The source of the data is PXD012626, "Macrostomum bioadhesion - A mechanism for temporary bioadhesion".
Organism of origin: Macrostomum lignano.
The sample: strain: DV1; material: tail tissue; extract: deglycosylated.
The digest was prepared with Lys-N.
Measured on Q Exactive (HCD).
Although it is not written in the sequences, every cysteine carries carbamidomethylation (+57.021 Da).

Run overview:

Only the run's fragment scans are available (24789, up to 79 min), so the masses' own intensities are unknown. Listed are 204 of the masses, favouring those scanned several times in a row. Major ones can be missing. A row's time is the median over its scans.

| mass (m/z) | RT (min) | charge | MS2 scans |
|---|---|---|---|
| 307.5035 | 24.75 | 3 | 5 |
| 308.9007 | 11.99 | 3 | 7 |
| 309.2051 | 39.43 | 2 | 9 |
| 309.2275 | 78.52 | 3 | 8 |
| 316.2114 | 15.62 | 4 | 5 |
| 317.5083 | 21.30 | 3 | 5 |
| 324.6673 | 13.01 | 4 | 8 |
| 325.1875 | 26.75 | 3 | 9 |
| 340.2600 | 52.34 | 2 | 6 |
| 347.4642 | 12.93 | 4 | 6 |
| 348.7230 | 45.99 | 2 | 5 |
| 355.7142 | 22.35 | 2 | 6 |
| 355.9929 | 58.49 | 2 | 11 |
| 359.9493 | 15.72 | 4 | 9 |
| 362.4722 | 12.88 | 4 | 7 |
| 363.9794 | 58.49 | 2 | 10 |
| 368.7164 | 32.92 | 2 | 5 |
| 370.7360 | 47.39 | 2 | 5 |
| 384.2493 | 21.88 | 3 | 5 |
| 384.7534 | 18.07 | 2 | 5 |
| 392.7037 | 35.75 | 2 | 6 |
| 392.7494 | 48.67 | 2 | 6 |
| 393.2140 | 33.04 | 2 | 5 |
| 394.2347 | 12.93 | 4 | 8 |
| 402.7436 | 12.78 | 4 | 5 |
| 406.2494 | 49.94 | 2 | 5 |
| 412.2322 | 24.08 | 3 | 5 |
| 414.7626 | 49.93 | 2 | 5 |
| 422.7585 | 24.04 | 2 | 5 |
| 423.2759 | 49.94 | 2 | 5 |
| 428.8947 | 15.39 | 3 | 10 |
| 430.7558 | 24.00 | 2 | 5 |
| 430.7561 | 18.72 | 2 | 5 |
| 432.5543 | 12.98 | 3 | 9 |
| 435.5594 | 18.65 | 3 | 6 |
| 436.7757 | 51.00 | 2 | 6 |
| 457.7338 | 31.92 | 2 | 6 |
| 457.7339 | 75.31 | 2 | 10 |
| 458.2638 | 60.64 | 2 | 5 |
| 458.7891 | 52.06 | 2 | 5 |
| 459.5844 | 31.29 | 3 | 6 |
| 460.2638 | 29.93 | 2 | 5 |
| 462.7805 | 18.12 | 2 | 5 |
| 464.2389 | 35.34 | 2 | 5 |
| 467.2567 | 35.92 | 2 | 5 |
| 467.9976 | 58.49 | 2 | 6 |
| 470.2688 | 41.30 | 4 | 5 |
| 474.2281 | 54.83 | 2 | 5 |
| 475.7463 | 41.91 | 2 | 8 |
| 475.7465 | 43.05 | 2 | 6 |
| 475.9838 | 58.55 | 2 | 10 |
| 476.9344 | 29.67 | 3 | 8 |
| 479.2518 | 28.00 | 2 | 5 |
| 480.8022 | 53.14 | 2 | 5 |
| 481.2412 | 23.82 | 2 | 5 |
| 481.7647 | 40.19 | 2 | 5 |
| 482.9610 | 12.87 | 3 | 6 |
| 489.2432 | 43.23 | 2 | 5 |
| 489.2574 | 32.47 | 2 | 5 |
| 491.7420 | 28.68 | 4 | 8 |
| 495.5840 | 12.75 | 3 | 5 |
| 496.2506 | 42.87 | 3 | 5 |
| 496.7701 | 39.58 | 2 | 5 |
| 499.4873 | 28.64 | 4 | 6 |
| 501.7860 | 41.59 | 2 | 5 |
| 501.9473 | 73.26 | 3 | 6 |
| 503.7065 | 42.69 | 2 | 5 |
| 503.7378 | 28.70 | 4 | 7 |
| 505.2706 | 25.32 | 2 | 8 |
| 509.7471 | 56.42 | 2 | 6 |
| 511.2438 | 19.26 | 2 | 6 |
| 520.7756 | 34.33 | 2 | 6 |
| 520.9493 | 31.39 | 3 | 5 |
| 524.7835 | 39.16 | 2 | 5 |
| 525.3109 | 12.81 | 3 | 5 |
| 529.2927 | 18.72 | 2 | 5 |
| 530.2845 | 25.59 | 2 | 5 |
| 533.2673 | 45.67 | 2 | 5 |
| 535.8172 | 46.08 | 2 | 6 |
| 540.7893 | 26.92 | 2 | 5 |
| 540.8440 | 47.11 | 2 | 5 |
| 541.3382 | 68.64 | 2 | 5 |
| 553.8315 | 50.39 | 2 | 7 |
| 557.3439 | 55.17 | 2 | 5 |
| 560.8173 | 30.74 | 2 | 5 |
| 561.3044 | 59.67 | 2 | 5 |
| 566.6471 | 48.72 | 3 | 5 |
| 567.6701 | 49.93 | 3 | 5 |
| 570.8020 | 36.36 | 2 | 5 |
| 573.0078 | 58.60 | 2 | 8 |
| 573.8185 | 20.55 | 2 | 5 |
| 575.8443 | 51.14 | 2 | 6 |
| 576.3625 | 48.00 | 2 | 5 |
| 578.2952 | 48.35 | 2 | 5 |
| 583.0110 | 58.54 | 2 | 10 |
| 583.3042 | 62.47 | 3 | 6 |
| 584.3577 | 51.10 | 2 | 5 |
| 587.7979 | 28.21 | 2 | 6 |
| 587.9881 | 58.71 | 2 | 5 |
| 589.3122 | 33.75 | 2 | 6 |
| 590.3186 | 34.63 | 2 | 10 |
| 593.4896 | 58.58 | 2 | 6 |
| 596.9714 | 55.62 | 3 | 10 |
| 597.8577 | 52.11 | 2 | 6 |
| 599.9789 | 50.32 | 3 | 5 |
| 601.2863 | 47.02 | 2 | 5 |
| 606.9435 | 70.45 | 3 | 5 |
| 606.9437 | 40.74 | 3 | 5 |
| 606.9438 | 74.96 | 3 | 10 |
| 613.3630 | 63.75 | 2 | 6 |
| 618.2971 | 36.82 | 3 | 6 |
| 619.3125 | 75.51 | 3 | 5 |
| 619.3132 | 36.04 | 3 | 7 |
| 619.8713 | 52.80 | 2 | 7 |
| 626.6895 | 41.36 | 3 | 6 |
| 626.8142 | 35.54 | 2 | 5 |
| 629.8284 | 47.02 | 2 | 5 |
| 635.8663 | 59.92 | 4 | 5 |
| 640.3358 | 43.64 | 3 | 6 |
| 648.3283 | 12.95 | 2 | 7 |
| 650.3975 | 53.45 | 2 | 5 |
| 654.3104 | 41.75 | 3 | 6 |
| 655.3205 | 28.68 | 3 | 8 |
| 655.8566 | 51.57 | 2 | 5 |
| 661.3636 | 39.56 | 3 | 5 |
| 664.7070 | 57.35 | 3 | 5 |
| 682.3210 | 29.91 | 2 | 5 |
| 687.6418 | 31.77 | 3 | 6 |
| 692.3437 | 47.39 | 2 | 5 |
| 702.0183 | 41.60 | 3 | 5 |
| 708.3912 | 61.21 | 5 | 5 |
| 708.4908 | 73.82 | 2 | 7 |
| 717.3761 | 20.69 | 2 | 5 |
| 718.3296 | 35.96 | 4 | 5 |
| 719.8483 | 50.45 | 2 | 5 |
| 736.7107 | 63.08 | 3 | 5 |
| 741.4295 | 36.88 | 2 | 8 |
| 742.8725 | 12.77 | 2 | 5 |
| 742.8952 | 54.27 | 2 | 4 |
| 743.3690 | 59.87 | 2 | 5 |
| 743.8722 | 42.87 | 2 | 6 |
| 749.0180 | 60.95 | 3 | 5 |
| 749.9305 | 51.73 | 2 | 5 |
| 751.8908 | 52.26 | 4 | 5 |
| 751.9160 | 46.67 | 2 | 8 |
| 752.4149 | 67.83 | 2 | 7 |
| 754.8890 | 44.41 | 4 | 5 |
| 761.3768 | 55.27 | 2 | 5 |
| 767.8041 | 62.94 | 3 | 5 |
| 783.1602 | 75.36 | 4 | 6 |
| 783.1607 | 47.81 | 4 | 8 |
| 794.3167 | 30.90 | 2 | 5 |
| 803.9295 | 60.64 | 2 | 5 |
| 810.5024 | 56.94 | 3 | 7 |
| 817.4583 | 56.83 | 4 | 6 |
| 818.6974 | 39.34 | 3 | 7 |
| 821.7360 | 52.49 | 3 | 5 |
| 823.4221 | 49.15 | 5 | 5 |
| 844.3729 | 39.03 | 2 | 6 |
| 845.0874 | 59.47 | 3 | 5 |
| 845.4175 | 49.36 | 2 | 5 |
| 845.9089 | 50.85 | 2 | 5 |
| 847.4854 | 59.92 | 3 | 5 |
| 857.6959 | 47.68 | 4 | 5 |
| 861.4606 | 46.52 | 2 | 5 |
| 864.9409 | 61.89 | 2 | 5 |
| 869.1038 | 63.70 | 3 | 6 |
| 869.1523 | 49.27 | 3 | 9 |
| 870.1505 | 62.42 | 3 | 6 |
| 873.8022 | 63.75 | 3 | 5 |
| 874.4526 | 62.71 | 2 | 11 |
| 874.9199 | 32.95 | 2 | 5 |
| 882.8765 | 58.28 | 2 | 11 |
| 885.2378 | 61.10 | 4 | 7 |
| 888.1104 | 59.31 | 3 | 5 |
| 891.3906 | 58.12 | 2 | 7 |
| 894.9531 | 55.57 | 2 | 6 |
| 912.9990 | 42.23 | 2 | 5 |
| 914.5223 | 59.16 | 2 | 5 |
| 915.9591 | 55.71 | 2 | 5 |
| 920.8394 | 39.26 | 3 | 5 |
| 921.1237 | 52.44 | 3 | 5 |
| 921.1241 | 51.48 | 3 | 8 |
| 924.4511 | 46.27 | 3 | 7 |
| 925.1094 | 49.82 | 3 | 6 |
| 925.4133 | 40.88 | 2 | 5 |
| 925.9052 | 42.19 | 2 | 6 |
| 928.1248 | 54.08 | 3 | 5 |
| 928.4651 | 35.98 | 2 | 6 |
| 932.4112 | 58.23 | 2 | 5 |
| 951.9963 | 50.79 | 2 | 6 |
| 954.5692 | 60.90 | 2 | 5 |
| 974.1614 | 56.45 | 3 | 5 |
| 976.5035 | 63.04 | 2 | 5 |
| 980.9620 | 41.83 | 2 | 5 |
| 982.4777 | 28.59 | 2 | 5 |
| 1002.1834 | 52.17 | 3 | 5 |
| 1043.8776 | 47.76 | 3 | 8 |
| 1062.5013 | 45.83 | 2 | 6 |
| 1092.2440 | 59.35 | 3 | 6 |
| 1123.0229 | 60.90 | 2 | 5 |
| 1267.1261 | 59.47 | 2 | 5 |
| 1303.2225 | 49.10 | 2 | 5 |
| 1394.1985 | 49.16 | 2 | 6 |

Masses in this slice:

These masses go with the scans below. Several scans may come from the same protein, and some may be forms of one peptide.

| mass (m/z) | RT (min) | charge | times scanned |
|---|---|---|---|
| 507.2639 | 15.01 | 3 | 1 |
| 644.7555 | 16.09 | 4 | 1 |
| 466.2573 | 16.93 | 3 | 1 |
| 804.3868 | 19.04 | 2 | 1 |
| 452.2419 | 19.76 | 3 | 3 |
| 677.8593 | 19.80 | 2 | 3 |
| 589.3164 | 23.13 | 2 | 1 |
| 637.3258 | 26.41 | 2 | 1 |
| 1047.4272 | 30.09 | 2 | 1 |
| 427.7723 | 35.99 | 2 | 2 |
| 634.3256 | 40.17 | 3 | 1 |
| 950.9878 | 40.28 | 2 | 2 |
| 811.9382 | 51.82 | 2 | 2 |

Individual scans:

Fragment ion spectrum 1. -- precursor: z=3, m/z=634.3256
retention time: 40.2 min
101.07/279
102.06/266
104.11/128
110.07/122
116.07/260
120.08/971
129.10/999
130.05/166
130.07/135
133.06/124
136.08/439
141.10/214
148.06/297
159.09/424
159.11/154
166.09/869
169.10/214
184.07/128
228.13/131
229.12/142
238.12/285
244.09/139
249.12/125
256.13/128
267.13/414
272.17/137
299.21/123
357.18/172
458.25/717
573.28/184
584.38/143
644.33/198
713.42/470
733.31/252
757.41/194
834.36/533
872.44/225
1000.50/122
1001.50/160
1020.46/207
Assigned peaks: 458.25 -> y3 | 834.36 -> y6 | 713.42 -> b6 | 159.09 -> Imm-W | 238.12 -> internal PAS-H2O | 101.07 -> Imm-Q | 102.06 -> Imm-E | 116.07 -> y1 | 733.31 -> y5 | 1020.46 -> y8 | 573.28 -> y4 | 584.38 -> b5 | 272.17 -> y2 | 256.13 -> internal PAS
Best match: KQITLEPASVTCDWRP
Estimated probability: 99%

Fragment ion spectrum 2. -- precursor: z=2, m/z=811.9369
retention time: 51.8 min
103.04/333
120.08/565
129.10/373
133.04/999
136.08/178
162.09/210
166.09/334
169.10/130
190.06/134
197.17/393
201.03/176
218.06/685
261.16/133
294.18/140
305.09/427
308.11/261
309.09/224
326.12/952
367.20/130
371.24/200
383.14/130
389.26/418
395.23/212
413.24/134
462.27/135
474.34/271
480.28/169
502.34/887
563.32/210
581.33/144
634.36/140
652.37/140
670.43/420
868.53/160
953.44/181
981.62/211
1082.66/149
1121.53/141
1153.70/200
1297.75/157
Assigned peaks: 133.04 -> Imm-C(cam) | 326.12 -> y2 | 502.34 -> b4 | 218.06 -> internal GC | 120.08 -> Imm-F | 305.09 -> internal SGC | 670.43 -> b6 | 389.26 -> b3 | 166.09 -> y1 | 474.34 -> a4 | 308.11 -> y2-H2O | 981.62 -> b9 | 1153.70 -> b11 | 371.24 -> b3-H2O | 953.44 -> y9 | 480.28 -> internal PAPTL | 868.53 -> b8 | 1297.75 -> b13 | 1082.66 -> b10 | 581.33 -> internal PAPTLT | 1121.53 -> y11 | 413.24 -> internal PTLT | 190.06 -> internal GC-CO | 261.16 -> internal FI | 169.10 -> internal PA | 367.20 -> internal PAPT | 383.14 -> y3
Best match: KFILPAPTLTASGCF
Estimated probability: 99%

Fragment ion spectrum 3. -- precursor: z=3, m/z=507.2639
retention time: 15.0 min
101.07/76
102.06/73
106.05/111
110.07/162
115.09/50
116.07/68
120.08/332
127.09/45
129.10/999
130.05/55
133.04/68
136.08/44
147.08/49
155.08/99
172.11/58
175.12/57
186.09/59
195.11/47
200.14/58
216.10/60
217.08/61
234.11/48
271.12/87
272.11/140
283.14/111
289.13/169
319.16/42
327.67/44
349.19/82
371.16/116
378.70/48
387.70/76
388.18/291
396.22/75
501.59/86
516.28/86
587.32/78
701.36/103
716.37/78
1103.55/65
Assigned peaks: 120.08 -> Imm-F | 388.18 -> y4 | 289.13 -> b2 | 272.11 -> b2-NH3 | 371.16 -> y4-NH3 | 283.14 -> internal PGQ | 106.05 -> y1 | 701.36 -> y7 | 155.08 -> internal PG | 271.12 -> b2-H2O | 516.28 -> y5 | 501.59 -> precursor-NH3³⁺ | 587.32 -> y6 | 101.07 -> Imm-Q | 133.04 -> Imm-C(cam) | 1103.55 -> y11 | 217.08 -> y2-NH3 | 216.10 -> y2-H2O | 186.09 -> internal NA | 200.14 -> internal AK | 234.11 -> y2 | 127.09 -> internal PG-CO | 327.67 -> b6-H2O²⁺
Best match: KCKPGTFNAKPGQS
Estimated probability: 99%

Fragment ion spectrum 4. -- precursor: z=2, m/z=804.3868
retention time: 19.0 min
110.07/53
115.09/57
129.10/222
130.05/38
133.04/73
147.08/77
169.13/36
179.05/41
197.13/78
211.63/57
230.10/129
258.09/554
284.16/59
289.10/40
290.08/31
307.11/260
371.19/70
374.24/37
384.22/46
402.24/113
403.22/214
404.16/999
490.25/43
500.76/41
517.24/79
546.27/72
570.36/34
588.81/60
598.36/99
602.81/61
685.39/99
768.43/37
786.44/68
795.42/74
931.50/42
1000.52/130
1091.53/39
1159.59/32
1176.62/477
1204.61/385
Assigned peaks: 404.16 -> y3 | 258.09 -> internal PC | 1176.62 -> a11 | 1204.61 -> b11 | 307.11 -> y2 | 230.10 -> internal PC-CO | 517.24 -> y4 | 147.08 -> y1 | 133.04 -> Imm-C(cam) | 546.27 -> b10²⁺ | 602.81 -> b11²⁺ | 931.50 -> b9 | 289.10 -> y2-H2O | 1091.53 -> b10 | 130.05 -> y1-NH3 | 290.08 -> y2-NH3
Best match: KVRQSSSSACLPCQ
Estimated probability: 90%

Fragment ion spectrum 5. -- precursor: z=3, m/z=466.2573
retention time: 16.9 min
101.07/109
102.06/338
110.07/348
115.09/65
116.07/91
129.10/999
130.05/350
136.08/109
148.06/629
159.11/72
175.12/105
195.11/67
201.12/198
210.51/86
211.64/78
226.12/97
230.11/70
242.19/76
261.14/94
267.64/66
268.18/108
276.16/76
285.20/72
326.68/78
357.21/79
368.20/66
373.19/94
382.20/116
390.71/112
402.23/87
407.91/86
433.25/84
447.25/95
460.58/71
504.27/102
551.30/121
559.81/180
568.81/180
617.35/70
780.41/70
Assigned peaks: 148.06 -> y1 | 130.05 -> y1-H2O | 110.07 -> Imm-H | 102.06 -> Imm-E | 559.81 -> b9-H2O²⁺ | 568.81 -> b9²⁺ | 382.20 -> b6-NH3²⁺ | 390.71 -> b6²⁺ | 101.07 -> Imm-Q | 268.18 -> b2-NH3 | 504.27 -> y4 | 447.25 -> b7²⁺ | 261.14 -> y2 | 357.21 -> internal IKD | 211.64 -> b3²⁺ | 326.68 -> b5²⁺ | 276.16 -> b4²⁺ | 242.19 -> internal IK | 285.20 -> b2 | 460.58 -> precursor-NH3³⁺ | 780.41 -> b6 | 617.35 -> y5 | 230.11 -> internal TQ | 267.64 -> b4-NH3²⁺
Best match: KRHETQIKDLE
Estimated probability: 99%

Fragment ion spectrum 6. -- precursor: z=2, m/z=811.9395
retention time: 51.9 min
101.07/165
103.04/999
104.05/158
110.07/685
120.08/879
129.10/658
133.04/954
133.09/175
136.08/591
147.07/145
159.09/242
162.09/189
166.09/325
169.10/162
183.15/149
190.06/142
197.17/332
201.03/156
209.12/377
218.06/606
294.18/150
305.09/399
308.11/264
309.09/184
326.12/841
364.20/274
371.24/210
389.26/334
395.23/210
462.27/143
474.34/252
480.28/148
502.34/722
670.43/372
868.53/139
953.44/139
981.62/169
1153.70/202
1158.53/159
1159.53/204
The same precursor as scan 2 and at about the same time. Shared peaks include scan 2's b4, b6, b8, b9, b11, y1, y2 and y9.
Assigned peaks: 133.04 -> Imm-C(cam) | 120.08 -> Imm-F | 326.12 -> y2 | 502.34 -> b4 | 305.09 -> internal SGC | 670.43 -> b6 | 389.26 -> b3 | 166.09 -> y1 | 308.11 -> y2-H2O | 474.34 -> a4 | 371.24 -> b3-H2O | 1153.70 -> b11 | 981.62 -> b9 | 480.28 -> internal PAPTL | 868.53 -> b8 | 953.44 -> y9
Best match: KFILPAPTLTASGCF
Estimated probability: 99%

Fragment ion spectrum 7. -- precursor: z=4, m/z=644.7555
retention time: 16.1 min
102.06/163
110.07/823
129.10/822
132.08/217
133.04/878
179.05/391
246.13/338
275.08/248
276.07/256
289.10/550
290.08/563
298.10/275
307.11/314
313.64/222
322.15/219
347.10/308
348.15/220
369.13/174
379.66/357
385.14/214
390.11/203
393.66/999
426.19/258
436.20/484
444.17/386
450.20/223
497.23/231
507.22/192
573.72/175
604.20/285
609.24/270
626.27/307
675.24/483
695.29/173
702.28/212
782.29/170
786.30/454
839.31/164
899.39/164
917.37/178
Assigned peaks: 393.66 -> b6²⁺ | 133.04 -> Imm-C(cam) | 110.07 -> Imm-H | 290.08 -> y2-NH3 | 289.10 -> y2-H2O | 675.24 -> y5 | 786.30 -> b6 | 179.05 -> y1 | 444.17 -> y3 | 307.11 -> y2 | 347.10 -> internal CDA | 626.27 -> b5 | 604.20 -> y4 | 298.10 -> internal CH | 609.24 -> y10²⁺ | 426.19 -> b3 | 276.07 -> internal CD | 275.08 -> internal NC | 497.23 -> b4 | 450.20 -> b7²⁺ | 313.64 -> b5²⁺ | 385.14 -> b6-NH3²⁺ | 702.28 -> y12²⁺ | 390.11 -> internal NCD | 507.22 -> b8²⁺ | 917.37 -> y7 | 573.72 -> y9²⁺ | 369.13 -> internal CHA | 782.29 -> y13²⁺ | 899.39 -> b7 | 839.31 -> y14²⁺ | 102.06 -> Imm-E
Best match: KCHAECINCDAANDNKACHQC
Estimated probability: 99%

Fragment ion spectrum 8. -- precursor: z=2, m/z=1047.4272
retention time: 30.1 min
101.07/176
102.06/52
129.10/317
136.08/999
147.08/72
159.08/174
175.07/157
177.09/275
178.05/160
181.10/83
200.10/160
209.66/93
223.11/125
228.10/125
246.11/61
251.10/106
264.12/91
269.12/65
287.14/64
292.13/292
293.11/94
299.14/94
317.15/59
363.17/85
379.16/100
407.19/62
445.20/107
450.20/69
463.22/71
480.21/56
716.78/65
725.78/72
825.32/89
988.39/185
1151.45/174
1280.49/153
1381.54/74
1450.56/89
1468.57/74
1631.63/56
Assigned peaks: 136.08 -> Imm-Y | 292.13 -> internal YQ | 177.09 -> y2 | 988.39 -> b8 | 101.07 -> Imm-Q | 159.08 -> y2-H2O | 1151.45 -> b9 | 200.10 -> internal QA | 175.07 -> internal SS | 1280.49 -> b10 | 223.11 -> internal SY-CO | 445.20 -> y5-H2O | 251.10 -> internal SY | 379.16 -> internal SYQ | 293.11 -> internal YE | 264.12 -> y3 | 825.32 -> b7 | 1450.56 -> b12-H2O | 363.17 -> internal YQA | 1468.57 -> b12 | 1381.54 -> b11 | 725.78 -> b12-H2O²⁺ | 147.08 -> internal SS-CO | 463.22 -> y5 | 450.20 -> internal SYQA | 269.12 -> internal QAS-H2O | 287.14 -> internal QAS | 407.19 -> b3 | 246.11 -> y3-H2O | 317.15 -> y4-H2O | 1631.63 -> b13 | 480.21 -> internal TSYQ | 102.06 -> Imm-E
Best match: KYDNSGCYYETSYQASSA
Estimated probability: 99%

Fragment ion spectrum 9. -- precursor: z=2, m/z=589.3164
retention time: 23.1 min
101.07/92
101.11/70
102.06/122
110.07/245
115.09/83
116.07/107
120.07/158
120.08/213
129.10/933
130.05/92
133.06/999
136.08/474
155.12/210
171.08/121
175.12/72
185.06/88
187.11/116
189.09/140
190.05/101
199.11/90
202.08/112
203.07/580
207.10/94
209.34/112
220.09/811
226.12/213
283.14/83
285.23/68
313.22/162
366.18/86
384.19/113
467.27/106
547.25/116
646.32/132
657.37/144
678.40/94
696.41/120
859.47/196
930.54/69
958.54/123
Assigned peaks: 133.06 -> y1 | 220.09 -> y2 | 203.07 -> y2-NH3 | 136.08 -> Imm-Y | 226.12 -> internal PQ | 859.47 -> b8 | 313.22 -> b3 | 646.32 -> internal PQGTYV | 958.54 -> b9 | 696.41 -> b7 | 187.11 -> internal VS | 547.25 -> internal PQGTY | 384.19 -> internal PQGT | 202.08 -> y2-H2O | 678.40 -> b7-H2O | 101.07 -> Imm-Q | 283.14 -> internal PQG | 101.11 -> a1 | 930.54 -> a9 | 285.23 -> a3
Best match: KIAPQGTYVSN
Estimated probability: 99%

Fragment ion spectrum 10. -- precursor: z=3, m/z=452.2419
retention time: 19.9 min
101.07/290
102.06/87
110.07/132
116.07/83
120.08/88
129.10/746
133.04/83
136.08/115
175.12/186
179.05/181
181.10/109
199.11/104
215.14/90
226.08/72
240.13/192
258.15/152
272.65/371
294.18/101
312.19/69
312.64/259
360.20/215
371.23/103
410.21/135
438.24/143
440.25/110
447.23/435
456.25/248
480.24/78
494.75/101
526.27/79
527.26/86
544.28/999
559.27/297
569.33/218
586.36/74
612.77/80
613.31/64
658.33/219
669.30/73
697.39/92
Assigned peaks: 544.28 -> y5 | 447.23 -> y4 | 272.65 -> y5²⁺ | 101.07 -> Imm-Q | 456.25 -> b4 | 658.33 -> y6 | 569.33 -> b5 | 360.20 -> y3 | 240.13 -> b2-H2O | 175.12 -> y1 | 258.15 -> b2 | 438.24 -> b4-H2O | 440.25 -> internal PTLQ | 181.10 -> internal PT-H2O | 199.11 -> internal PT | 294.18 -> internal PTL-H2O | 697.39 -> b6 | 215.14 -> internal TL | 102.06 -> Imm-E | 527.26 -> y5-NH3 | 526.27 -> y5-H2O | 312.19 -> internal PTL
Best match: KEPTLQNPSANR
Estimated probability: 99%

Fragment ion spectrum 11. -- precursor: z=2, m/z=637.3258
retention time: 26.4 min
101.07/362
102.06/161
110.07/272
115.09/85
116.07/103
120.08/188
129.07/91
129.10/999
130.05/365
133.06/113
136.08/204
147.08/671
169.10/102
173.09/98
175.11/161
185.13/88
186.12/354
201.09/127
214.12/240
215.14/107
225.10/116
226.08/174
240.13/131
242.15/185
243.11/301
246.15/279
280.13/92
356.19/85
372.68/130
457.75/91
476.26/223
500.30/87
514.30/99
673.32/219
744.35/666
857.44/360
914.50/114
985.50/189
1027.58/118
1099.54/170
Assigned peaks: 744.35 -> b7 | 101.07 -> Imm-Q | 857.44 -> b8 | 673.32 -> b6 | 985.50 -> b9 | 1099.54 -> b10 | 102.06 -> Imm-E | 175.11 -> y2 | 240.13 -> b2-NH3 | 372.68 -> b7²⁺ | 356.19 -> internal LQN
Best match: KQDTAEALQNVG
Estimated probability: 90%

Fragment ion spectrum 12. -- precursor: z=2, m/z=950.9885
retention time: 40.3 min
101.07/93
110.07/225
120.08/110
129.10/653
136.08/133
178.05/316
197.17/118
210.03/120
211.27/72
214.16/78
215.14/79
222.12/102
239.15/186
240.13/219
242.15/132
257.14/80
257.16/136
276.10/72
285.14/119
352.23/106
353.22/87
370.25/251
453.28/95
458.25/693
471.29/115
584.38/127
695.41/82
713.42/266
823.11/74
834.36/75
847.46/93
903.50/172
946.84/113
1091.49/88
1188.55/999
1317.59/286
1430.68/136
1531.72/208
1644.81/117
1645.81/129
The same neutral mass as scan 1, in a different charge state and at about the same time. Recurring here: that scan's b5, b6, y3 and y6.
Assigned peaks: 1188.55 -> y10 | 458.25 -> y3 | 1317.59 -> y11 | 713.42 -> b6 | 370.25 -> b3 | 240.13 -> b2-NH3 | 1531.72 -> y13 | 239.15 -> b2-H2O | 257.16 -> b2 | 1430.68 -> y12 | 242.15 -> internal QI | 1645.81 -> y14 13C | 584.38 -> b5 | 1644.81 -> y14 | 471.29 -> b4 | 352.23 -> b3-H2O | 453.28 -> b4-H2O | 101.07 -> Imm-Q | 1091.49 -> y9 | 353.22 -> b3-NH3 | 695.41 -> b6-H2O | 215.14 -> internal IT | 214.16 -> internal QI-CO | 834.36 -> y6
Best match: KQITLEPASVTCDWRP
Estimated probability: 99%

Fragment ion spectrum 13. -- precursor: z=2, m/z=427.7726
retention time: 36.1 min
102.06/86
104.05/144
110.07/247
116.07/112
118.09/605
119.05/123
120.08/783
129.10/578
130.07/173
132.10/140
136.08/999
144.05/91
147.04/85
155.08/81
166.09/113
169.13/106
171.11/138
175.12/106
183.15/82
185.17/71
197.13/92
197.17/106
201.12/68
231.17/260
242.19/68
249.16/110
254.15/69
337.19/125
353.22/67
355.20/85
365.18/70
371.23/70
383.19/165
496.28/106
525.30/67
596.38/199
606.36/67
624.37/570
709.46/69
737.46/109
Assigned peaks: 118.09 -> y1 | 624.37 -> b6 | 231.17 -> y2 | 596.38 -> a6 | 383.19 -> internal EGPV | 737.46 -> b7 | 102.06 -> Imm-E | 371.23 -> b3 | 709.46 -> a7 | 254.15 -> b5-H2O²⁺ | 242.19 -> b2 | 525.30 -> b5 | 606.36 -> b6-H2O | 353.22 -> b3-H2O
Best match: KLEGPVLV
Estimated probability: 90%

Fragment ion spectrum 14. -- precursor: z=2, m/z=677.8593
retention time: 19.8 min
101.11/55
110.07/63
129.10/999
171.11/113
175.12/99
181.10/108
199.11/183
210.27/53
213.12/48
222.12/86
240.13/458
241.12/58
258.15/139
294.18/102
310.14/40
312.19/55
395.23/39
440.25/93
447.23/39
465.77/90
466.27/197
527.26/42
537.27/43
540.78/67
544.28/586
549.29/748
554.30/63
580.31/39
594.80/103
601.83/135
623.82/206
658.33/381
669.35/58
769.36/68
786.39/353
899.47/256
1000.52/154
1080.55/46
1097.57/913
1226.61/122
The same neutral mass as scan 10, at another charge and at about the same time. The peaks in common include scan 10's b2, y1, y4, y5 and y6.
Assigned peaks: 1097.57 -> y10 | 549.29 -> y10²⁺ | 544.28 -> y5 | 240.13 -> b2-H2O | 658.33 -> y6 | 786.39 -> y7 | 899.47 -> y8 | 199.11 -> internal PT | 1000.52 -> y9 | 258.15 -> b2 | 1226.61 -> y11 | 171.11 -> internal PT-CO | 181.10 -> internal PT-H2O | 294.18 -> internal PTL-H2O | 175.12 -> y1 | 440.25 -> internal PTLQ | 769.36 -> y7-NH3 | 540.78 -> y10-NH3²⁺ | 554.30 -> internal PTLQN | 241.12 -> b2-NH3 | 101.11 -> a1 | 312.19 -> internal PTL | 1080.55 -> y10-NH3 | 527.26 -> y5-NH3 | 447.23 -> y4
Best match: KEPTLQNPSANR
Estimated probability: 99%

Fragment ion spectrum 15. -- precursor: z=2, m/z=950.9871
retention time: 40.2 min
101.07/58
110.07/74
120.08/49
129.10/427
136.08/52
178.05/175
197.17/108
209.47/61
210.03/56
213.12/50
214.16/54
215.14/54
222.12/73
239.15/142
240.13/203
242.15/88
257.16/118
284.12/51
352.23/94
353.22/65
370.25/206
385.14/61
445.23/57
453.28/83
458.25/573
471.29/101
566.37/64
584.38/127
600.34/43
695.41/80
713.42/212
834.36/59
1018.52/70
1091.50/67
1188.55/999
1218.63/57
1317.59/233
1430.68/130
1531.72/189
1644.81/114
Same precursor as scan 12 and at about the same time. Recurring here: scan 12's y3, y6, y9, y10, y11, y12, y13 and y14.
Assigned peaks: 1188.55 -> y10 | 458.25 -> y3 | 1317.59 -> y11 | 713.42 -> b6 | 370.25 -> b3 | 240.13 -> b2-NH3 | 1531.72 -> y13 | 239.15 -> b2-H2O | 1430.68 -> y12 | 584.38 -> b5 | 257.16 -> b2 | 1644.81 -> y14 | 471.29 -> b4 | 352.23 -> b3-H2O | 242.15 -> internal QI | 453.28 -> b4-H2O | 695.41 -> b6-H2O | 1091.50 -> y9 | 353.22 -> b3-NH3 | 566.37 -> b5-H2O | 834.36 -> y6 | 101.07 -> Imm-Q | 215.14 -> internal IT | 214.16 -> internal QI-CO
Best match: KQITLEPASVTCDWRP
Estimated probability: 99%

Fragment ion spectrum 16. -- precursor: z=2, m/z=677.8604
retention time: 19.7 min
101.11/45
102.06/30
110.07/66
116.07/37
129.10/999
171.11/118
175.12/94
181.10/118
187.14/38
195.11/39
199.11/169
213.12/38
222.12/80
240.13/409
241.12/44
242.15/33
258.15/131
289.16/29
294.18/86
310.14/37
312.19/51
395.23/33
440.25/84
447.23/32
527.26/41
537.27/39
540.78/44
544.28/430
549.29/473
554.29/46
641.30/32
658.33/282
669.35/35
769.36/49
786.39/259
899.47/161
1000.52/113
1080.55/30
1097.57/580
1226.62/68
Same precursor as scan 14 and at about the same time. Shared peaks include scan 14's y5, y6, y7, y8, y9, y10, y10²⁺ and y11.
Assigned peaks: 1097.57 -> y10 | 549.29 -> y10²⁺ | 544.28 -> y5 | 240.13 -> b2-H2O | 658.33 -> y6 | 786.39 -> y7 | 199.11 -> internal PT | 899.47 -> y8 | 258.15 -> b2 | 181.10 -> internal PT-H2O | 171.11 -> internal PT-CO | 1000.52 -> y9 | 175.12 -> y1 | 294.18 -> internal PTL-H2O | 440.25 -> internal PTLQ | 1226.62 -> y11 | 312.19 -> internal PTL | 769.36 -> y7-NH3 | 554.29 -> internal PTLQN | 101.11 -> a1 | 540.78 -> y10-NH3²⁺ | 241.12 -> b2-NH3 | 527.26 -> y5-NH3 | 669.35 -> precursor-NH3²⁺ | 242.15 -> internal LQ | 641.30 -> y6-NH3 | 447.23 -> y4 | 102.06 -> Imm-E | 1080.55 -> y10-NH3 | 289.16 -> y2
Best match: KEPTLQNPSANR
Estimated probability: 99%

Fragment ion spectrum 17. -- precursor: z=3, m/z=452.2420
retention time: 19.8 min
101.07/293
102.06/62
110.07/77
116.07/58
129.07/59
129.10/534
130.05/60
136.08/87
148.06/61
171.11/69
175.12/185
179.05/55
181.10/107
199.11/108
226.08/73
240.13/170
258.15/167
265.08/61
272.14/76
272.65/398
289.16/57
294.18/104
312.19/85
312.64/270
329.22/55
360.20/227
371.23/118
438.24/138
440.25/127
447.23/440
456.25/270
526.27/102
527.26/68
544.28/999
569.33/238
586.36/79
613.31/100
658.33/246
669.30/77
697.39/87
Same neutral mass as scan 14, in a different charge state and at about the same time. The peaks in common include that scan's b2, y1, y4, y5 and y6.
Assigned peaks: 544.28 -> y5 | 447.23 -> y4 | 272.65 -> y5²⁺ | 101.07 -> Imm-Q | 456.25 -> b4 | 658.33 -> y6 | 569.33 -> b5 | 360.20 -> y3 | 175.12 -> y1 | 240.13 -> b2-H2O | 258.15 -> b2 | 438.24 -> b4-H2O | 440.25 -> internal PTLQ | 199.11 -> internal PT | 181.10 -> internal PT-H2O | 294.18 -> internal PTL-H2O | 526.27 -> y5-H2O | 697.39 -> b6 | 312.19 -> internal PTL | 272.14 -> y2-NH3 | 171.11 -> internal PT-CO | 527.26 -> y5-NH3 | 102.06 -> Imm-E | 289.16 -> y2
Best match: KEPTLQNPSANR
Estimated probability: 99%

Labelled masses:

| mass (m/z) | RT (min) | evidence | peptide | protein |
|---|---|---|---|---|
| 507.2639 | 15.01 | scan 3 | KCKPGTFNAKPGQS | MACPF domain-containing protein (A0A267E1U5) |
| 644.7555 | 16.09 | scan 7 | KCHAECINCDAANDNKACHQC | MACPF domain-containing protein (A0A267E1U5) |
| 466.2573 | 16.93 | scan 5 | KRHETQIKDLE | Prefoldin subunit 6 (A0A267EN28) |
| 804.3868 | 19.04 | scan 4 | KVRQSSSSACLPCQ | MACPF domain-containing protein (A0A267E1U5) |
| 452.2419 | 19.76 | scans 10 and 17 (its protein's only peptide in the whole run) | KEPTLQNPSANR | Uncharacterized protein (A0A267FNM4) (rests on one peptide) |
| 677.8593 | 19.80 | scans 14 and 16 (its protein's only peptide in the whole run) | KEPTLQNPSANR | Uncharacterized protein (A0A267FNM4) (rests on one peptide) |
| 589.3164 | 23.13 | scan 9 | KIAPQGTYVSN | MACPF domain-containing protein (A0A267E1U5) |
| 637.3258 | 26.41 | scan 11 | KQDTAEALQNVG | Prefoldin subunit 6 (A0A267EN28) |
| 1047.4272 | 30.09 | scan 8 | KYDNSGCYYETSYQASSA | Desmoplakin SH3 domain-containing protein (A0A267FF11) |
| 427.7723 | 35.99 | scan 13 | KLEGPVLV | Prefoldin subunit 6 (A0A267EN28) |
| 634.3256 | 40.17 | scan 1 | KQITLEPASVTCDWRP | Desmoplakin SH3 domain-containing protein (A0A267FF11) |
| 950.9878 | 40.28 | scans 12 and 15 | KQITLEPASVTCDWRP | Desmoplakin SH3 domain-containing protein (A0A267FF11) |
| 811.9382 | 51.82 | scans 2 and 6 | KFILPAPTLTASGCF | Desmoplakin SH3 domain-containing protein (A0A267FF11) |

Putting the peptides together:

- Scans 1, 2, 6, 8, 12 and 15: 3 peptides of Desmoplakin SH3 domain-containing protein (BOX15_Mlig024449g1, A0A267FF11). These scans cover residues 838-886 of its 2658 residues.
- Scans 3, 4, 7 and 9: 4 peptides of MACPF domain-containing protein (BOX15_Mlig022132g2, A0A267E1U5). These scans cover residues 985-1005, 1075-1088, 1327-1337 and 1354-1367 of its 1678 residues.
- Scans 5, 11 and 13: 3 peptides of Prefoldin subunit 6 (BOX15_Mlig032216g1, A0A267EN28). These scans cover residues 52-71 and 82-92 of its 119 residues.